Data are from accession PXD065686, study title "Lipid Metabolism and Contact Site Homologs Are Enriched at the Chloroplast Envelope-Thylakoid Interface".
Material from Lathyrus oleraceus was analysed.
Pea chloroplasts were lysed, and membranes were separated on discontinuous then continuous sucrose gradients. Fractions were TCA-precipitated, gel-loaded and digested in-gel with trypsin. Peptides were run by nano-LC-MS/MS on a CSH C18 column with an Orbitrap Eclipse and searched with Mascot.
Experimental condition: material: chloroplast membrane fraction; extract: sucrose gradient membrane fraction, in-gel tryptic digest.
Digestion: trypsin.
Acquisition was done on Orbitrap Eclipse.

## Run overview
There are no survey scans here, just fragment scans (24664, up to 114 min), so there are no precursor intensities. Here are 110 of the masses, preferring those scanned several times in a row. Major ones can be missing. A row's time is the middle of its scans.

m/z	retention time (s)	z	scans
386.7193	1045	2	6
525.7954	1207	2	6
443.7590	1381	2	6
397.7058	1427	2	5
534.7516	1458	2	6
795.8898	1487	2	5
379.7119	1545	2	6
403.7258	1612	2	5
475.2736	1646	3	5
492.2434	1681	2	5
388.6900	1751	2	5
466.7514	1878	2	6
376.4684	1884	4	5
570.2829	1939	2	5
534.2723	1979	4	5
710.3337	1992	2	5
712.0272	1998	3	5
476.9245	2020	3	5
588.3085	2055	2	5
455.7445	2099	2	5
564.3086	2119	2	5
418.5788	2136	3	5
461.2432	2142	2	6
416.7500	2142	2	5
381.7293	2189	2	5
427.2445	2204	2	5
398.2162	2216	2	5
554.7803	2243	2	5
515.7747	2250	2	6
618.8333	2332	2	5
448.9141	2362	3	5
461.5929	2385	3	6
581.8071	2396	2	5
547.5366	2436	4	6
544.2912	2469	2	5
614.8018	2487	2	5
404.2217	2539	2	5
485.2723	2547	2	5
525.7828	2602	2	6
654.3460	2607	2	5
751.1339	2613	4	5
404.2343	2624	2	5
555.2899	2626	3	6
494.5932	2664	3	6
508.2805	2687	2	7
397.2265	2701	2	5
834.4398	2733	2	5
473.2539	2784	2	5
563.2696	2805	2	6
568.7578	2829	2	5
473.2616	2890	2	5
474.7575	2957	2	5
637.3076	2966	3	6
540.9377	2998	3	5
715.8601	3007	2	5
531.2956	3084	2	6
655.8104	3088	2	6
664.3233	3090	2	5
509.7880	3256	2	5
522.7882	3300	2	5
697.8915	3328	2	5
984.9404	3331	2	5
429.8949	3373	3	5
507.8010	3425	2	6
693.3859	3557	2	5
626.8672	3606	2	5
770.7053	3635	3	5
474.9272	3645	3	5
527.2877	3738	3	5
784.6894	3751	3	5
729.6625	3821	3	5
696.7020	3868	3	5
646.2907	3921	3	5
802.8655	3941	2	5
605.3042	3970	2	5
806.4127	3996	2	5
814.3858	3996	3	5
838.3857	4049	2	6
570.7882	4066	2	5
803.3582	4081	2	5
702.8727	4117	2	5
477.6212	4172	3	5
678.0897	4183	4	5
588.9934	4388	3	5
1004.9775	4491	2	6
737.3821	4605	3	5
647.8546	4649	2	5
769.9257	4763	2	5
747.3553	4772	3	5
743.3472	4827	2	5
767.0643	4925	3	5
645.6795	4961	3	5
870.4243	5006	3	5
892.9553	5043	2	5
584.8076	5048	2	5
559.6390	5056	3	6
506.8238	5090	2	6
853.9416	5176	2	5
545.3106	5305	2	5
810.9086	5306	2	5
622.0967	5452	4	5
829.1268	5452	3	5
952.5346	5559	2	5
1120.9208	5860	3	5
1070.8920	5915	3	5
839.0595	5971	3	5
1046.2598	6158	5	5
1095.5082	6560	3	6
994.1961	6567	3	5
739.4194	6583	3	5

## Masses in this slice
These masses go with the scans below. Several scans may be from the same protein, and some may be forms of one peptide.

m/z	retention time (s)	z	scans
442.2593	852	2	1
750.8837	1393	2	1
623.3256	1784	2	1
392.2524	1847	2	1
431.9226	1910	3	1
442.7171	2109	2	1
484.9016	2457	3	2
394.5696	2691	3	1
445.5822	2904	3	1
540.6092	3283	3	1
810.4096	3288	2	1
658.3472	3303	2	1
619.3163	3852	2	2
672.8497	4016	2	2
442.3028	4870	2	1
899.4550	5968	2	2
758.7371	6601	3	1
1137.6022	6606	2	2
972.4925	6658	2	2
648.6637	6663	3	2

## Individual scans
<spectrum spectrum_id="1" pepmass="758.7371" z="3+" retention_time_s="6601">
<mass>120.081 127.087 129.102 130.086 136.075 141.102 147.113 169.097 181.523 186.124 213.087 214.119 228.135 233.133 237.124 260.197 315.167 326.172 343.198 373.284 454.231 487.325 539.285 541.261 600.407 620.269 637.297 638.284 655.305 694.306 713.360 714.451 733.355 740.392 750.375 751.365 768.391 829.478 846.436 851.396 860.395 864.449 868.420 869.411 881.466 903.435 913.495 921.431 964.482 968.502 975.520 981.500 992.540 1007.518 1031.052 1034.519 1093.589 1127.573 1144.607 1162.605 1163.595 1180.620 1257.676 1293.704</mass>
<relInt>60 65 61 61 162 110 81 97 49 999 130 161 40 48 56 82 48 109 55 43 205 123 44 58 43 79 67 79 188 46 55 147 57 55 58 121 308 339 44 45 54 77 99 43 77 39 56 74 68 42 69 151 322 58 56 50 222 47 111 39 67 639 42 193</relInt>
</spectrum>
Peak identities: 147.11 y1; 260.20 y2; 373.28 y3; 487.33 y4; 600.41 y5; 714.45 y6; 829.48 y7; 992.54 y8; 1093.59 y9; 1180.62 y10; 1293.70 y11; 1031.05 y18^2; 214.12 b2; 539.29 b5; 868.42 b8; 981.50 b9; 129.10 y1-18; 130.09 y1-17; 975.52 y8-17; 1162.61 y10-18; 851.40 b8-17; 964.48 b9-17; 1163.60 b11-18; 186.12 a2; 213.09 internal PD; 228.14 internal NL; 315.17 internal SNL; 326.17 internal PDL; 454.23 internal PDLQ; 541.26 internal PDLQS; 655.31 internal PDLQSN; 136.08 Y immonium
Candidate: NVPDLQSNLLSTYDNLNLLK
How sure: secure

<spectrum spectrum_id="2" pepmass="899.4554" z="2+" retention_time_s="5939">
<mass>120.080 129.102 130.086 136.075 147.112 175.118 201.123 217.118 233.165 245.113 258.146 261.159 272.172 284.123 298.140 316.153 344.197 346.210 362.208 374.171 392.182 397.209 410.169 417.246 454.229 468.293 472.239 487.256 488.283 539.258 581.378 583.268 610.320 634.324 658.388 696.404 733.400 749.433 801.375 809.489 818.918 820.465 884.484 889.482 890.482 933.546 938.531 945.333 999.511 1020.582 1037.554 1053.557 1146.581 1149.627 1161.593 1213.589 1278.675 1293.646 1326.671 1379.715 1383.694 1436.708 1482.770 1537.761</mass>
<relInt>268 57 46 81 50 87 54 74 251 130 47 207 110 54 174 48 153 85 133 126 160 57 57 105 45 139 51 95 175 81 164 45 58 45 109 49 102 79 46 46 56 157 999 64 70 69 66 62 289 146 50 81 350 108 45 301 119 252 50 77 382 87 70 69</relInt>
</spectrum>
Peak identities: 175.12 y1; 272.17 y2; 468.29 y4; 581.38 y5; 696.40 y6; 809.49 y7; 938.53 y8; 1053.56 y9; 1213.59 y10; 1326.67 y11; 1383.69 y12; 1482.77 y13; 316.15 b3; 472.24 b5; 298.14 b3-18; 397.21 b4-18; 454.23 b5-18
Candidate: DSIVGIC(+57.02)DELDLPVPR
How sure: secure

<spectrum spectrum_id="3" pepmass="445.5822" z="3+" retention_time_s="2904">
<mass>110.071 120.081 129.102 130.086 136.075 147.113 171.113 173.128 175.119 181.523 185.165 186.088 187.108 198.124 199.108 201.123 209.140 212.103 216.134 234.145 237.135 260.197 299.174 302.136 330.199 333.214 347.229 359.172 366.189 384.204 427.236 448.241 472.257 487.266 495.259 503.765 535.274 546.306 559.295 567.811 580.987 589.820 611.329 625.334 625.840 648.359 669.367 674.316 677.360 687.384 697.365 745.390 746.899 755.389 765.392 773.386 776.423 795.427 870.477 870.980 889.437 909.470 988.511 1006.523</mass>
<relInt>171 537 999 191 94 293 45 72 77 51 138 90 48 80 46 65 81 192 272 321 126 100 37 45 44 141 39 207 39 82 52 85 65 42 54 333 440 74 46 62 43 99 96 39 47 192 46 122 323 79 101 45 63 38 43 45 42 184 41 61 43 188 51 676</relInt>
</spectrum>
Peak identities: 147.11 y1; 234.15 y2; 333.21 y3; 448.24 y4; 535.27 y5; 648.36 y6; 795.43 y7; 909.47 y8; 1006.52 y9; 503.77 y9^2; 567.81 y10^2; 611.33 y11^2; 201.12 b2; 687.38 b6; 129.10 y1-18; 130.09 y1-17; 216.13 y2-18; 988.51 y9-18; 559.30 y10-17^2; 669.37 b6-18; 870.48 b8-17; 173.13 a2; 187.11 internal VS; 212.10 internal PN; 302.14 internal SDV; 359.17 internal PNF; 472.26 internal PNFL; 487.27 internal KPNF; 674.32 internal PNFLSD; 120.08 F immonium
Candidate: ISKPNFLSDVSK
How sure: secure

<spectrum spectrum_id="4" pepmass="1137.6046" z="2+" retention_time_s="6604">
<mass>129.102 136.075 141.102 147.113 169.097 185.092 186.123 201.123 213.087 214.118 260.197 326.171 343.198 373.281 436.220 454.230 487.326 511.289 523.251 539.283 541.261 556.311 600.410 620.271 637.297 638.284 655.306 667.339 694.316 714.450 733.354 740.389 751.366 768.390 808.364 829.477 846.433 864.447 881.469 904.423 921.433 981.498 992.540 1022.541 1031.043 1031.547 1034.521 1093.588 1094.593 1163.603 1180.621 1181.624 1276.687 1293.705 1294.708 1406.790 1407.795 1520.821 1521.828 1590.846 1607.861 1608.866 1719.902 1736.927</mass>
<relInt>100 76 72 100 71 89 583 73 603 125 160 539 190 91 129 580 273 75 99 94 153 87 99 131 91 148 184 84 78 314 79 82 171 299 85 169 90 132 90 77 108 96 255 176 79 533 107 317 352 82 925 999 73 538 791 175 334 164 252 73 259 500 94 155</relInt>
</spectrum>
The same neutral mass as scan 1, at another charge and at about the same time. Shared peaks include scan 1's y5, y6, y7, y8, y9, y10, y11 and y18^2.
Peak identities: 147.11 y1; 260.20 y2; 373.28 y3; 487.33 y4; 600.41 y5; 714.45 y6; 829.48 y7; 992.54 y8; 1093.59 y9; 1180.62 y10; 1293.71 y11; 1406.79 y12; 1520.82 y13; 1607.86 y14; 1031.04 y18^2; 214.12 b2; 539.28 b5; 667.34 b6; 981.50 b9; 1094.59 b10; 1181.62 b11; 129.10 y1-18; 1276.69 y11-17; 1590.85 y14-17; 1022.54 y18-17^2; 1163.60 b11-18; 186.12 a2; 511.29 a5; 185.09 internal PD-28; 201.12 internal LS; 213.09 internal PD; 326.17 internal PDL; 454.23 internal PDLQ; 541.26 internal PDLQS; 655.31 internal PDLQSN; 136.08 Y immonium; 1294.71 y11+i; 1521.83 y13+i; 1608.87 y14+i
Candidate: NVPDLQSNLLSTYDNLNLLK
How sure: secure

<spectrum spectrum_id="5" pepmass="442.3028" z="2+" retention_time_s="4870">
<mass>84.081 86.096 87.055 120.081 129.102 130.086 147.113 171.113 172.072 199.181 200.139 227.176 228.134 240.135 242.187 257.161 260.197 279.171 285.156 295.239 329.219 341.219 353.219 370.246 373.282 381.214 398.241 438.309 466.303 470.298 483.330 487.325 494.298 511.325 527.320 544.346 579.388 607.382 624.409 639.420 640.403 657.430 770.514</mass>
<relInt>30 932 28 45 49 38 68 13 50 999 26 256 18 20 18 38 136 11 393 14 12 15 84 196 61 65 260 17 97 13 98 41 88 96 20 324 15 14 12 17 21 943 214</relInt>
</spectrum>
Peak identities: 147.11 y1; 260.20 y2; 373.28 y3; 487.33 y4; 544.35 y5; 657.43 y6; 329.22 y6^2; 770.51 y7; 227.18 b2; 511.33 b5; 624.41 b6; 129.10 y1-18; 130.09 y1-17; 242.19 y2-18; 470.30 y4-17; 527.32 y5-17; 640.40 y6-17; 494.30 b5-17; 607.38 b6-17; 199.18 a2; 483.33 a5; 171.11 internal LG; 172.07 internal GN; 200.14 internal NL-28; 228.13 internal NL; 285.16 internal LGN; 341.22 internal NLL; 398.24 internal LLGN; 84.08 K-17 immonium; 86.10 L/I immonium; 87.06 N immonium
Candidate: LLLGNLLK
How sure: secure

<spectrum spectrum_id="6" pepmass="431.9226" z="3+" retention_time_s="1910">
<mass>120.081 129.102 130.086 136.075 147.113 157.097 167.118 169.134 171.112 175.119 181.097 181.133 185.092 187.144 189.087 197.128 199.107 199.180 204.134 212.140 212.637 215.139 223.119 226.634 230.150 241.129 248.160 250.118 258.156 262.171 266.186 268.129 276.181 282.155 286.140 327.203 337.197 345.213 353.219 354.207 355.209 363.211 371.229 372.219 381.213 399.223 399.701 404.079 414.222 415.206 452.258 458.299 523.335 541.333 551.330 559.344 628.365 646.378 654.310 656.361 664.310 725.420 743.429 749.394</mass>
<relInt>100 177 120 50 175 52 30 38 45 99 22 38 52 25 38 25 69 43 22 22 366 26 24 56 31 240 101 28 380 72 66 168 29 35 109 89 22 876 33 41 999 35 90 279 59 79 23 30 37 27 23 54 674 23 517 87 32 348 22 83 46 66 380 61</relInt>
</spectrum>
Peak identities: 147.11 y1; 248.16 y2; 345.21 y3; 458.30 y4; 559.34 y5; 646.38 y6; 743.43 y7; 372.22 y7^2; 258.16 b2; 355.21 b3; 452.26 b4; 226.63 b4^2; 551.33 b5; 129.10 y1-18; 130.09 y1-17; 230.15 y2-18; 327.20 y3-18; 541.33 y5-18; 628.37 y6-18; 725.42 y7-18; 363.21 y7-18^2; 241.13 b2-17; 337.20 b3-18; 523.34 a5; 157.10 internal PS-28; 169.13 internal PV-28; 171.11 internal PT-28; 181.10 internal PT-18; 185.09 internal PS; 187.14 internal TI-28; 189.09 internal ST; 197.13 internal PV; 199.11 internal PT; 215.14 internal TI; 268.13 internal PST-18; 286.14 internal PST; 381.21 internal PVPS; 399.22 internal PSTI
Candidate: TRPPVPSTIPTK
How sure: secure

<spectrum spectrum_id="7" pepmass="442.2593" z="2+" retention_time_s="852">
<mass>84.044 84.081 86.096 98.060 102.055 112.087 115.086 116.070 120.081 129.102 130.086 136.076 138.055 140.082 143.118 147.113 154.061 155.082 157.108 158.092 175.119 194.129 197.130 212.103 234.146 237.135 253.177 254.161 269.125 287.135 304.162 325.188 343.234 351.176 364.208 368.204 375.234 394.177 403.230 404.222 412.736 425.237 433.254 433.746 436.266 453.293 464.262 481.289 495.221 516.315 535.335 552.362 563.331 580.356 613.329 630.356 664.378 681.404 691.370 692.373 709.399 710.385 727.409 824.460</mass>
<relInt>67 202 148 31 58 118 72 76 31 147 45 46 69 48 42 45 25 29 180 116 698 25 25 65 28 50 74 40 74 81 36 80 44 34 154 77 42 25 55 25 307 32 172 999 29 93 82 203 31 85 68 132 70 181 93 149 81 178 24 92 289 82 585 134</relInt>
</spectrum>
Peak identities: 175.12 y1; 304.16 y2; 403.23 y3; 516.32 y4; 630.36 y5; 727.41 y6; 364.21 y6^2; 254.16 b2; 368.20 b3; 481.29 b4; 580.36 b5; 709.40 b6; 157.11 y1-18; 158.09 y1-17; 287.14 y2-17; 613.33 y5-17; 710.39 y6-17; 237.14 b2-17; 351.18 b3-17; 464.26 b4-17; 563.33 b5-17; 692.37 b6-17; 453.29 a4; 552.36 a5; 681.40 a6; 433.25 precursor-18^2; 433.75 precursor-17^2; 212.10 internal PN; 325.19 internal PNL; 84.04 E-18 immonium; 86.10 L/I immonium; 102.06 E immonium; 112.09 R-17 immonium
Candidate: RPNLVER
How sure: secure

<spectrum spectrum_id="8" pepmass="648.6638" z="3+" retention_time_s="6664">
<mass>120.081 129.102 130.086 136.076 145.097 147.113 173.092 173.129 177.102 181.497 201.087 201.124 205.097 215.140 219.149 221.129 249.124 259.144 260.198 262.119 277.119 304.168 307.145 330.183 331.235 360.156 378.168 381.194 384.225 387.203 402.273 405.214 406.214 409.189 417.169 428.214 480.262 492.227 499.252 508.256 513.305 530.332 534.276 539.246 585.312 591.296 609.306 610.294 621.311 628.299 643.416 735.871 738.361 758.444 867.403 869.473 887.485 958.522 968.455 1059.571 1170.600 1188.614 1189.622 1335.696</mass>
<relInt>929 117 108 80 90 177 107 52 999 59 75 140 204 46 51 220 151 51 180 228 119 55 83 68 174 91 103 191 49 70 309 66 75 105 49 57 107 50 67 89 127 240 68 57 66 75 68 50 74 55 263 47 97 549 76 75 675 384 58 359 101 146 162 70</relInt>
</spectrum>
Peak identities: 147.11 y1; 260.20 y2; 331.24 y3; 402.27 y4; 530.33 y5; 643.42 y6; 758.44 y7; 887.49 y8; 958.52 y9; 1059.57 y10; 1188.61 y11; 205.10 b2; 262.12 b3; 409.19 b4; 508.26 b5; 609.31 b6; 129.10 y1-18; 130.09 y1-17; 513.31 y5-17; 869.47 y8-18; 1170.60 y11-18; 591.30 b6-18; 738.36 b7-18; 867.40 b8-18; 968.46 b9-18; 177.10 a2; 381.19 a4; 480.26 a5; 145.10 internal TA-28; 173.09 internal TA; 173.13 internal VT-28; 201.09 internal AE; 201.12 internal VT; 221.13 internal TF-28; 249.12 internal TF; 277.12 internal FE; 304.17 internal GFV; 360.16 internal TFE-18; 378.17 internal TFE; 384.23 internal LQAA; 405.21 internal GFVT; 428.21 internal DLQA; 120.08 F immonium; 1189.62 y11+i
Candidate: GFGFVTFETAEDLQAALK
How sure: secure

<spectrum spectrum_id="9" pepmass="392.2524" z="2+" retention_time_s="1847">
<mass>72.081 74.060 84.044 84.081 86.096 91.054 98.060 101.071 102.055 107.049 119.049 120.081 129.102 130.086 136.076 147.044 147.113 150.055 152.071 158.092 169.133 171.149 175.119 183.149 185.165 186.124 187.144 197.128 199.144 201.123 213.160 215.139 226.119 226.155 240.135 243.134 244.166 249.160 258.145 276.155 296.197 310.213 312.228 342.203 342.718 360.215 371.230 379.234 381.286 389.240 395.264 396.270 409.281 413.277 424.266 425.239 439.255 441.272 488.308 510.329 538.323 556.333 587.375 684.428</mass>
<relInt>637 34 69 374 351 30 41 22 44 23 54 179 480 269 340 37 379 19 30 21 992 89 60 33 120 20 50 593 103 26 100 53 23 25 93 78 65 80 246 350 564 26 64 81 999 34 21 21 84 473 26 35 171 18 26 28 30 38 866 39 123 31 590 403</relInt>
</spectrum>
Peak identities: 147.11 y1; 276.16 y2; 389.24 y3; 488.31 y4; 587.38 y5; 684.43 y6; 342.72 y6^2; 197.13 b2; 296.20 b3; 395.26 b4; 129.10 y1-18; 130.09 y1-17; 258.15 y2-18; 371.23 y3-18; 169.13 a2; 171.15 internal VV-28; 185.17 internal VL-28; 199.14 internal VV; 213.16 internal VL; 215.14 internal LE-28; 243.13 internal LE; 312.23 internal VVL; 342.20 internal VLE; 409.28 internal PVVL; 441.27 internal VVLE; 538.32 internal PVVLE; 72.08 V immonium; 84.04 E-18 immonium; 84.08 K-17 immonium; 86.10 L/I immonium; 102.06 E immonium
Candidate: VPVVLEK
How sure: secure

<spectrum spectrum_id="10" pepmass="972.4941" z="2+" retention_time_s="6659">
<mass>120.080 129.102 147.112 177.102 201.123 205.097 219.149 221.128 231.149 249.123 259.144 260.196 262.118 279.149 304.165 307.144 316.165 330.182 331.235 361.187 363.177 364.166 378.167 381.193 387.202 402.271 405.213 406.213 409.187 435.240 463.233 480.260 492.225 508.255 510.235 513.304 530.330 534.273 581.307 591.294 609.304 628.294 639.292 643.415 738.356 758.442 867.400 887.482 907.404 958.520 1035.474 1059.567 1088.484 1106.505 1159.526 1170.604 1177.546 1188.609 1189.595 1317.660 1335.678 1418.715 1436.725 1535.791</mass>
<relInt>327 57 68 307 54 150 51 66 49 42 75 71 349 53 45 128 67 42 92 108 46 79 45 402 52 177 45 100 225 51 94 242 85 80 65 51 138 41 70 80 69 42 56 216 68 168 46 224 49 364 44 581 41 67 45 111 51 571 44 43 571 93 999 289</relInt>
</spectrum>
The same neutral mass as scan 8, in a different charge state and at about the same time. Recurring here: that scan's y4, y5, y6, y7, y8, y9, y10 and y11.
Peak identities: 147.11 y1; 260.20 y2; 331.24 y3; 402.27 y4; 530.33 y5; 643.42 y6; 758.44 y7; 887.48 y8; 958.52 y9; 1059.57 y10; 1188.61 y11; 1335.68 y12; 1436.73 y13; 1535.79 y14; 205.10 b2; 262.12 b3; 409.19 b4; 508.26 b5; 609.30 b6; 129.10 y1-18; 513.30 y5-17; 1170.60 y11-18; 1317.66 y12-18; 1418.72 y13-18; 591.29 b6-18; 738.36 b7-18; 867.40 b8-18; 177.10 a2; 381.19 a4; 480.26 a5; 581.31 a6; 201.12 internal VT; 221.13 internal TF-28; 249.12 internal TF; 304.17 internal GFV; 378.17 internal TFE; 405.21 internal GFVT; 120.08 F immonium
Candidate: GFGFVTFETAEDLQAALK
How sure: secure

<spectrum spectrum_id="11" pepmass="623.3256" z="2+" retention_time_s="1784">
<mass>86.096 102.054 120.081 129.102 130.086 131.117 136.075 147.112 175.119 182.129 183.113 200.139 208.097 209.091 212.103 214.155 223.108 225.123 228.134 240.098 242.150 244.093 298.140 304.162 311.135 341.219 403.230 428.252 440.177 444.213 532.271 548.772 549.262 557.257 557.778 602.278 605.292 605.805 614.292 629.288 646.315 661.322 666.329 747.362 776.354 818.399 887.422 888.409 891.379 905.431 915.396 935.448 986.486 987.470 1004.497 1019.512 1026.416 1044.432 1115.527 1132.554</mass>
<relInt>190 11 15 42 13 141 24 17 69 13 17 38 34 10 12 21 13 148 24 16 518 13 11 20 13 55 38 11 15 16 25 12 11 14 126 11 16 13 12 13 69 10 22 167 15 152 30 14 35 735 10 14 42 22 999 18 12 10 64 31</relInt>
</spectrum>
Peak identities: 175.12 y1; 304.16 y2; 403.23 y3; 532.27 y4; 646.32 y5; 747.36 y6; 818.40 y7; 905.43 y8; 1004.50 y9; 1132.55 y10; 242.15 b2; 341.22 b3; 428.25 b4; 629.29 y5-17; 887.42 y8-18; 888.41 y8-17; 444.21 y8-18^2; 986.49 y9-18; 987.47 y9-17; 1115.53 y10-17; 557.78 y10-18^2; 225.12 b2-17; 214.16 a2; 200.14 internal QV-28; 228.13 internal QV; 244.09 internal NE; 86.10 L/I immonium; 102.05 E immonium
Candidate: IQVSATNEVER
How sure: secure

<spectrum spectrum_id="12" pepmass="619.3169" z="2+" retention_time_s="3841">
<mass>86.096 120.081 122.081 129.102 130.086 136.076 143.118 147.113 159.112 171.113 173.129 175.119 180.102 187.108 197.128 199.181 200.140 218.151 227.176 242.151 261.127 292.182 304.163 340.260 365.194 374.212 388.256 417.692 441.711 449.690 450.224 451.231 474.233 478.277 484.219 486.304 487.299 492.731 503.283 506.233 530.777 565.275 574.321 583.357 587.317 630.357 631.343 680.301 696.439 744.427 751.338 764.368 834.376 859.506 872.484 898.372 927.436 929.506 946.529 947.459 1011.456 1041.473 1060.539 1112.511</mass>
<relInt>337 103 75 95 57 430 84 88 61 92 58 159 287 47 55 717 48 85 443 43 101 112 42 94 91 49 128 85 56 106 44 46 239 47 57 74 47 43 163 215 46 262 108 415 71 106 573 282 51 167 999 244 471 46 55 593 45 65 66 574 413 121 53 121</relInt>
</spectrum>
Peak identities: 175.12 y1; 304.16 y2; 451.23 y3; 565.28 y4; 680.30 y5; 751.34 y6; 898.37 y7; 449.69 y7^2; 1011.46 y8; 506.23 y8^2; 227.18 b2; 340.26 b3; 487.30 b4; 834.38 y7-64; 417.69 y7-64^2; 947.46 y8-64; 474.23 y8-64^2; 1060.54 y9-64; 199.18 a2; 587.32 precursor-64^2; 261.13 internal LM(+15.99); 374.21 internal LLM(+15.99); 86.10 L/I immonium; 120.08 F immonium
Candidate: LLLM(+15.99)ADNFER
How sure: secure

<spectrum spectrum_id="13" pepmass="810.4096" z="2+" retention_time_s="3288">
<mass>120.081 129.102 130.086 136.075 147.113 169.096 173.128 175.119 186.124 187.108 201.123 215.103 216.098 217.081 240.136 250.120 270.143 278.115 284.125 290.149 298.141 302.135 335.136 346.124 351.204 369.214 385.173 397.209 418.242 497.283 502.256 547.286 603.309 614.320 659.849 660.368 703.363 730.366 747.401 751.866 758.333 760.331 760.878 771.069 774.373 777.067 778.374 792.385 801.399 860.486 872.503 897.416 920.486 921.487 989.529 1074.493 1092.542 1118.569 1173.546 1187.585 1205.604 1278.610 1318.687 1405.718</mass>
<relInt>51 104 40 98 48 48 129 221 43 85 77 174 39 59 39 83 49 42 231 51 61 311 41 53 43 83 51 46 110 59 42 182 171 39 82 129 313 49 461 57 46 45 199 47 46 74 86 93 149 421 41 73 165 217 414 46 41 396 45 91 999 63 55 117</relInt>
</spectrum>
Peak identities: 175.12 y1; 290.15 y2; 418.24 y3; 547.29 y4; 660.37 y5; 747.40 y6; 860.49 y7; 989.53 y8; 1118.57 y9; 1205.60 y10; 603.31 y10^2; 1318.69 y11; 659.85 y11^2; 1405.72 y12; 703.36 y12^2; 760.88 y13^2; 215.10 b2; 302.14 b3; 502.26 b5; 760.33 b7; 1187.59 y10-18; 751.87 y13-18^2; 284.13 b3-18; 397.21 b4-18; 187.11 a2; 801.40 precursor-18^2; 173.13 internal SL-28; 201.12 internal SL; 217.08 internal SE; 346.12 internal SEE
Candidate: VDSLSEELSIEKDR
How sure: secure

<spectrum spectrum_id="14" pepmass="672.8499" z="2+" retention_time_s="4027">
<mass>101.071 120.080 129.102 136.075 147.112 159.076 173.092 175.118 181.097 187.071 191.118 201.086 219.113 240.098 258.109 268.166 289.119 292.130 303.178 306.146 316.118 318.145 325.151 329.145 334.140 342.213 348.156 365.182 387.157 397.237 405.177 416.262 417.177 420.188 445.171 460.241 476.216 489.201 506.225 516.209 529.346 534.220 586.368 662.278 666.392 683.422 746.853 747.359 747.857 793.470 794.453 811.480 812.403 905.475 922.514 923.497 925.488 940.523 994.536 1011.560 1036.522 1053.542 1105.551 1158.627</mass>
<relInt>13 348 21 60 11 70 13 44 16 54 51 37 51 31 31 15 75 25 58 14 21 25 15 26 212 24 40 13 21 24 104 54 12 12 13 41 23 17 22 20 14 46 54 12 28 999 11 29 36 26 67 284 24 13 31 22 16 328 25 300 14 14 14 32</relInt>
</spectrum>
Peak identities: 175.12 y1; 303.18 y3; 416.26 y4; 529.35 y5; 586.37 y6; 683.42 y7; 342.21 y7^2; 811.48 y8; 940.52 y9; 1011.56 y10; 1158.63 y11; 187.07 b2; 334.14 b3; 405.18 b4; 534.22 b5; 662.28 b6; 666.39 y7-17; 794.45 y8-17; 922.51 y9-18; 923.50 y9-17; 994.54 y10-17; 516.21 b5-18; 159.08 a2; 306.15 a3; 506.23 a5; 173.09 internal AE-28; 191.12 internal AF-28; 201.09 internal AE; 219.11 internal AF; 240.10 internal EQ-18; 258.11 internal EQ; 268.17 internal PGL; 329.15 internal AEQ; 348.16 internal FAE; 476.22 internal FAEQ; 101.07 Q immonium; 120.08 F immonium
Candidate: DAFAEQPGLLGAR
How sure: secure

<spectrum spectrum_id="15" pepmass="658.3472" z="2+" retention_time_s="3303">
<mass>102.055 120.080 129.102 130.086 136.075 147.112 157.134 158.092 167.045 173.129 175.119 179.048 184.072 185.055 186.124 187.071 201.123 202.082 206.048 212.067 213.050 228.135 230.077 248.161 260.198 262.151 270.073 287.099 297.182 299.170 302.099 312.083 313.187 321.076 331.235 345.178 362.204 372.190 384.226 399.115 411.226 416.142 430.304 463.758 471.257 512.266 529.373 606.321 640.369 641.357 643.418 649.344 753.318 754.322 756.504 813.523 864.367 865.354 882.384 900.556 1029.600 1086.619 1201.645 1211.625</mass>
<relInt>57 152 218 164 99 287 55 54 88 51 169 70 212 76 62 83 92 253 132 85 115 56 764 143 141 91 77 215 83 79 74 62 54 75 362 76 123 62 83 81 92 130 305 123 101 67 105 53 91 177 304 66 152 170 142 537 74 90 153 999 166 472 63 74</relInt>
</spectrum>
Peak identities: 147.11 y1; 260.20 y2; 331.24 y3; 430.30 y4; 529.37 y5; 643.42 y6; 756.50 y7; 813.52 y8; 900.56 y9; 1029.60 y10; 1086.62 y11; 1201.65 y12; 230.08 b2; 287.10 b3; 416.14 b4; 129.10 y1-18; 130.09 y1-17; 212.07 b2-18; 213.05 b2-17; 270.07 b3-17; 399.12 b4-17; 202.08 a2; 649.34 precursor-18^2; 187.07 internal GE; 228.14 internal LN; 302.10 internal DGE; 313.19 internal NVV; 372.19 internal SGLN; 384.23 internal GLNV; 102.06 E immonium
Candidate: NDGESGLNVVAIK
How sure: secure

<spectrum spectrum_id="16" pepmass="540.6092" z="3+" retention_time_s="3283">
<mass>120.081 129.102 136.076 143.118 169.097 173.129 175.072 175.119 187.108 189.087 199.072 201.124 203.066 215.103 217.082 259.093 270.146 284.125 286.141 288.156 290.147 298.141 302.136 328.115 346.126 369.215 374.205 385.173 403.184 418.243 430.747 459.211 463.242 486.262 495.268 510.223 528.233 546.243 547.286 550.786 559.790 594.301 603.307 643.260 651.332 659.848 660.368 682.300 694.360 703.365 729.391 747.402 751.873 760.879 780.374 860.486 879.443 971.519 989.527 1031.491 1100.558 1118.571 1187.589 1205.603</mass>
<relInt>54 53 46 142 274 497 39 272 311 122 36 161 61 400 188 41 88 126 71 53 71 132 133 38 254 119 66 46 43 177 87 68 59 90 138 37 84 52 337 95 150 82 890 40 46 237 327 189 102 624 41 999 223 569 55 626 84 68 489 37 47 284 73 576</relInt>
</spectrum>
The same neutral mass as scan 13, at another charge and at about the same time. Recurring here: that scan's y7, y8, y9, y10, y10^2, y11^2, y12^2 and y13^2.
Peak identities: 175.12 y1; 290.15 y2; 418.24 y3; 547.29 y4; 660.37 y5; 747.40 y6; 374.21 y6^2; 860.49 y7; 430.75 y7^2; 989.53 y8; 495.27 y8^2; 1118.57 y9; 559.79 y9^2; 1205.60 y10; 603.31 y10^2; 659.85 y11^2; 703.37 y12^2; 760.88 y13^2; 215.10 b2; 302.14 b3; 729.39 y6-18; 971.52 y8-18; 486.26 y8-18^2; 1100.56 y9-18; 550.79 y9-18^2; 1187.59 y10-18; 594.30 y10-18^2; 651.33 y11-17^2; 694.36 y12-18^2; 751.87 y13-18^2; 284.13 b3-18; 187.11 a2; 173.13 internal SL-28; 175.07 internal DS-28; 189.09 internal SE-28; 199.07 internal SE-18; 201.12 internal SL; 203.07 internal DS; 217.08 internal SE; 259.09 internal EE; 270.15 internal SLS-18; 288.16 internal SLS; 328.12 internal SEE-18; 346.13 internal SEE; 403.18 internal DSLS; 459.21 internal LSEE
Candidate: VDSLSEELSIEKDR
How sure: secure

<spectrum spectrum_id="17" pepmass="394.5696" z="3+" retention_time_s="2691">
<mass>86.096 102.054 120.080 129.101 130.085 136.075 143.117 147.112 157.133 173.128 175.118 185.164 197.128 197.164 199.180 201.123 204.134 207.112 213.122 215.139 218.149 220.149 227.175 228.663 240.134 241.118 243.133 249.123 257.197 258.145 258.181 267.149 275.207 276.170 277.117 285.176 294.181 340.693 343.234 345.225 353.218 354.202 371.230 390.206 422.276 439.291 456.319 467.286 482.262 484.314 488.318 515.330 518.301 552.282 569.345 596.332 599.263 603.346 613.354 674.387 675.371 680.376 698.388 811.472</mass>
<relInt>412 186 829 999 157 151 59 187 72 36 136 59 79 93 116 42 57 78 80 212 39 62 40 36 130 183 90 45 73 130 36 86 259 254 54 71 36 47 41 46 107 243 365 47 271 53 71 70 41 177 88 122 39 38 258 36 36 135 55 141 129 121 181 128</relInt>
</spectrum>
Peak identities: 147.11 y1; 275.21 y2; 422.28 y3; 569.35 y4; 285.18 y4^2; 698.39 y5; 811.47 y6; 258.15 b2; 371.23 b3; 484.31 b4; 613.35 b5; 518.30 b8^2; 129.10 y1-18; 130.09 y1-17; 257.20 y2-18; 258.18 y2-17; 680.38 y5-18; 340.69 y5-18^2; 240.13 b2-18; 241.12 b2-17; 353.22 b3-18; 354.20 b3-17; 467.29 b4-17; 596.33 b5-17; 343.23 a3; 456.32 a4; 199.18 internal II-28; 215.14 internal EI-28; 227.18 internal II; 243.13 internal EI; 249.12 internal EF-28; 276.17 internal FK; 277.12 internal EF; 552.28 internal EFFK; 86.10 L/I immonium; 102.05 E immonium; 120.08 F immonium
Candidate: KEIIEFFKK
How sure: secure

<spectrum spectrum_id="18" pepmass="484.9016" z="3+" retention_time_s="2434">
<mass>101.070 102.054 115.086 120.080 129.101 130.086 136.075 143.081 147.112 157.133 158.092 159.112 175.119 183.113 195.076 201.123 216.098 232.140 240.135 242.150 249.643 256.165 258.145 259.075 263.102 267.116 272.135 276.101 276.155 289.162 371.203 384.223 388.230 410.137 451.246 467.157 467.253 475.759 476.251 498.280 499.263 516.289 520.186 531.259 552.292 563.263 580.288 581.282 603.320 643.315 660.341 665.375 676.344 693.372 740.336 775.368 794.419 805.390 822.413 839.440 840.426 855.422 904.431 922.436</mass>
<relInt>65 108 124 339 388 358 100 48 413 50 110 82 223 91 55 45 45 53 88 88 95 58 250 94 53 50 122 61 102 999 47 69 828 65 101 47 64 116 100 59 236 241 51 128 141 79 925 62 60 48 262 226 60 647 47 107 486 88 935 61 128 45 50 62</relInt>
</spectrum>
Peak identities: 175.12 y1; 232.14 y2; 289.16 y3; 388.23 y4; 516.29 y5; 603.32 y6; 660.34 y7; 775.37 y8; 922.44 y9; 143.08 b2; 256.17 b3; 384.22 b4; 531.26 b5; 158.09 y1-17; 272.14 y3-17; 371.20 y4-17; 499.26 y5-17; 643.32 y7-17; 904.43 y9-18; 115.09 a2; 410.14 internal M(+15.99)FD; 467.16 internal M(+15.99)FDG; 101.07 Q immonium; 120.08 F immonium
Candidate: AAIQM(+15.99)FDGSQVGGR
How sure: secure
Apparently also in the isolation window: RFFELEK, charge 2, m/z 484.76; its peaks: 147.11 y1; 276.16 y2; 451.25 b3; 580.29 b4; 693.37 b5; 822.41 b6

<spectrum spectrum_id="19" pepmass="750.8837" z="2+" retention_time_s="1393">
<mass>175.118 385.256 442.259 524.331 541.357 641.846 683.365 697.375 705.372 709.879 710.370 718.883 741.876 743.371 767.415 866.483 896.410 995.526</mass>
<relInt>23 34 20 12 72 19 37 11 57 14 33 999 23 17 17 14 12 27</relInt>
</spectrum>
Peak identities: 175.12 y1; 385.26 y3; 541.36 y4; 442.26 y7^2; 641.85 y11^2; 524.33 y4-17; 767.42 y6-17; 866.48 y7-17; 995.53 y8-17; 896.41 b9-64; 718.88 precursor-64^2; 741.88 precursor-18^2
Candidate: AM(+15.99)NGVEVQDRPLR
How sure: probable

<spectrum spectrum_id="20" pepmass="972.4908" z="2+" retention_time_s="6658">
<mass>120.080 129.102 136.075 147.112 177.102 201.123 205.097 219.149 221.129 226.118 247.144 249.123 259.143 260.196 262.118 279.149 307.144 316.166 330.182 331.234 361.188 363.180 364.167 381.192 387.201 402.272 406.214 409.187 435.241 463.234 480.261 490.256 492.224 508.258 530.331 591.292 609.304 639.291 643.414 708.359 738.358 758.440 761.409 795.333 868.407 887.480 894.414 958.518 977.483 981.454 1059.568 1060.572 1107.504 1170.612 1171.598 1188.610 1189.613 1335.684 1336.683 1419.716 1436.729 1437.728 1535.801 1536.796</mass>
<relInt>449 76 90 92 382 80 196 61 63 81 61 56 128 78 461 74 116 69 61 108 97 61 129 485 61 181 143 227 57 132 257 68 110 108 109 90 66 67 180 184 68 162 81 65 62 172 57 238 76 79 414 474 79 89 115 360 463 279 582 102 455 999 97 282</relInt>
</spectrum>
The same neutral mass as scan 8, at another charge and at about the same time. The peaks in common include that scan's y4, y5, y6, y7, y8, y9, y10 and y11.
Peak identities: 147.11 y1; 260.20 y2; 331.23 y3; 402.27 y4; 530.33 y5; 643.41 y6; 758.44 y7; 887.48 y8; 958.52 y9; 1059.57 y10; 1188.61 y11; 1335.68 y12; 1436.73 y13; 1535.80 y14; 205.10 b2; 262.12 b3; 409.19 b4; 508.26 b5; 609.30 b6; 129.10 y1-18; 591.29 b6-18; 738.36 b7-18; 177.10 a2; 381.19 a4; 480.26 a5; 201.12 internal VT; 219.15 internal FV-28; 221.13 internal TF-28; 247.14 internal FV; 249.12 internal TF; 120.08 F immonium; 1060.57 y10+i; 1189.61 y11+i
Candidate: GFGFVTFETAEDLQAALK
How sure: secure

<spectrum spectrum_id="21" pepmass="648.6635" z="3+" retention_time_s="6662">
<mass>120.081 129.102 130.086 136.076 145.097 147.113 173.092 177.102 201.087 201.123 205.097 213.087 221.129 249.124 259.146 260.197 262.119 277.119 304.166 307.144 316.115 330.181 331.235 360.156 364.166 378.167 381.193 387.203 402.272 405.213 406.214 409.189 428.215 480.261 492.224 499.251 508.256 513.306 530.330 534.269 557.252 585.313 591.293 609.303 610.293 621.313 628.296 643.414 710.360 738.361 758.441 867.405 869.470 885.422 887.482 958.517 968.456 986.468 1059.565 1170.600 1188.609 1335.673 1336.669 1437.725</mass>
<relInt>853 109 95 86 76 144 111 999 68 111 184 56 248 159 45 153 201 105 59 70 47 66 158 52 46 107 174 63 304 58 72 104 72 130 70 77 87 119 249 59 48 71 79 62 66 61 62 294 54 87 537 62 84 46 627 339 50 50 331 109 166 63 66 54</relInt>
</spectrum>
Same precursor as scan 8 and at about the same time. Recurring here: that scan's y4, y5, y6, y7, y8, y9, y10 and y11.
Peak identities: 147.11 y1; 260.20 y2; 331.24 y3; 402.27 y4; 530.33 y5; 643.41 y6; 758.44 y7; 887.48 y8; 958.52 y9; 1059.57 y10; 1188.61 y11; 1335.67 y12; 205.10 b2; 262.12 b3; 409.19 b4; 508.26 b5; 609.30 b6; 885.42 b8; 986.47 b9; 129.10 y1-18; 130.09 y1-17; 513.31 y5-17; 869.47 y8-18; 1170.60 y11-18; 710.36 y13-17^2; 591.29 b6-18; 738.36 b7-18; 867.41 b8-18; 968.46 b9-18; 177.10 a2; 381.19 a4; 480.26 a5; 145.10 internal TA-28; 173.09 internal TA; 201.09 internal AE; 201.12 internal VT; 221.13 internal TF-28; 249.12 internal TF; 277.12 internal FE; 304.17 internal GFV; 316.12 internal AED; 360.16 internal TFE-18; 378.17 internal TFE; 405.21 internal GFVT; 428.22 internal DLQA; 120.08 F immonium; 1336.67 y12+i
Candidate: GFGFVTFETAEDLQAALK
How sure: secure

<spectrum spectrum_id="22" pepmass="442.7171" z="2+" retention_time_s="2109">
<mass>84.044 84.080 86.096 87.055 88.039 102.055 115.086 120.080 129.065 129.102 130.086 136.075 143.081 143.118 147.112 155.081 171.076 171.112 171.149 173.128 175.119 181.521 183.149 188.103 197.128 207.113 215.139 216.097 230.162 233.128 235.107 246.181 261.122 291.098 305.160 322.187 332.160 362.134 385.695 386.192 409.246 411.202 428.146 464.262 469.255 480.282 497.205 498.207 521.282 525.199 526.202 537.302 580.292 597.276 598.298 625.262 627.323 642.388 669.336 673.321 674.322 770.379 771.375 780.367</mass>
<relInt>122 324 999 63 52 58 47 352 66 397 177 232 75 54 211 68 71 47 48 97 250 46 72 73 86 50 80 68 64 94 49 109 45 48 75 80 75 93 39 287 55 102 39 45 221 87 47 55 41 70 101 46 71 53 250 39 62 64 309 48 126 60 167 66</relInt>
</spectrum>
Peak identities: 175.12 y1; 322.19 y2; 469.26 y3; 598.30 y4; 669.34 y5; 770.38 y6; 385.70 y6^2; 216.10 b2; 305.16 y2-17; 580.29 y4-18; 87.06 a1; 188.10 a2; 84.04 E-18 immonium; 102.06 E immonium; 120.08 F immonium
Candidate: NTAEFFR
How sure: secure

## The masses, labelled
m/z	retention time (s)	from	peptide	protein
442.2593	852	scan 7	RPNLVER	Uncharacterized protein (A0A9D5BLJ9)
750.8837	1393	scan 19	AM(+15.99)NGVEVQDRPLR	RRM domain-containing protein (A0A9D5B1Y1)
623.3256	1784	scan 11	IQVSATNEVER	Inositol-1-monophosphatase (A0A9D4YMN8)
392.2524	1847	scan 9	VPVVLEK	acetylornithine transaminase (A0A9D5B529)
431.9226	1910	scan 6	TRPPVPSTIPTK	ATP synthase subunit delta', mitochondrial (Q41000)
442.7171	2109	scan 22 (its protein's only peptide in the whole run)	NTAEFFR	NADH dehydrogenase [ubiquinone] 1 beta subcomplex subunit 3-B (A0A9D5AP60) (rests on one peptide)
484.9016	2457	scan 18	AAIQM(+15.99)FDGSQVGGR	RRM domain-containing protein (A0A9D5B1Y1)
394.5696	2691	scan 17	KEIIEFFKK	Nuclear transport factor 2 domain-containing protein (A0A9D4Y338)
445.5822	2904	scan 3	ISKPNFLSDVSK	acetylornithine transaminase (A0A9D5B529)
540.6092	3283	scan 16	VDSLSEELSIEKDR	GrpE protein homolog (A0A9D4XVC0)
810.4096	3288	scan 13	VDSLSEELSIEKDR	GrpE protein homolog (A0A9D4XVC0)
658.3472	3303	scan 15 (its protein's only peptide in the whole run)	NDGESGLNVVAIK	BED-type domain-containing protein (A0A9D4WP06) (rests on one peptide)
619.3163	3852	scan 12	LLLM(+15.99)ADNFER	GrpE protein homolog (A0A9D4WU13)
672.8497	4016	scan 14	DAFAEQPGLLGAR	RRM domain-containing protein (A0A9D5B1Y1)
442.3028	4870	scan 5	LLLGNLLK	Zinc metalloprotease egy2 (A0A9D4YCN1)
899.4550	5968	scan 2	DSIVGIC(+57.02)DELDLPVPR	Protein TAB2 chloroplastic (A0A9D4X182)
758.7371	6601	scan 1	NVPDLQSNLLSTYDNLNLLK	Zinc metalloprotease egy2 (A0A9D4YCN1)
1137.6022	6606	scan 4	NVPDLQSNLLSTYDNLNLLK	Zinc metalloprotease egy2 (A0A9D4YCN1)
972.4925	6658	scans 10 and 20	GFGFVTFETAEDLQAALK	RRM domain-containing protein (A0A9D5B1Y1)
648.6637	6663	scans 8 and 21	GFGFVTFETAEDLQAALK	RRM domain-containing protein (A0A9D5B1Y1)

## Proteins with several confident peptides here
- Scans 1, 4 and 5: 2 peptides of Zinc metalloprotease egy2 (KIW84_021136, A0A9D4YCN1). These scans cover residues 251-270 and 383-390 of its 516 residues.
- Scans 3 and 9: 2 peptides of acetylornithine transaminase (KIW84_034826, A0A9D5B529). These scans cover residues 83-89 and 365-376 of its 469 residues.
- Scans 8, 10, 14, 18, 19, 20 and 21: 4 peptides of RRM domain-containing protein (KIW84_036254, A0A9D5B1Y1). These scans cover residues 168-181, 233-245 and 257-287 of its 360 residues.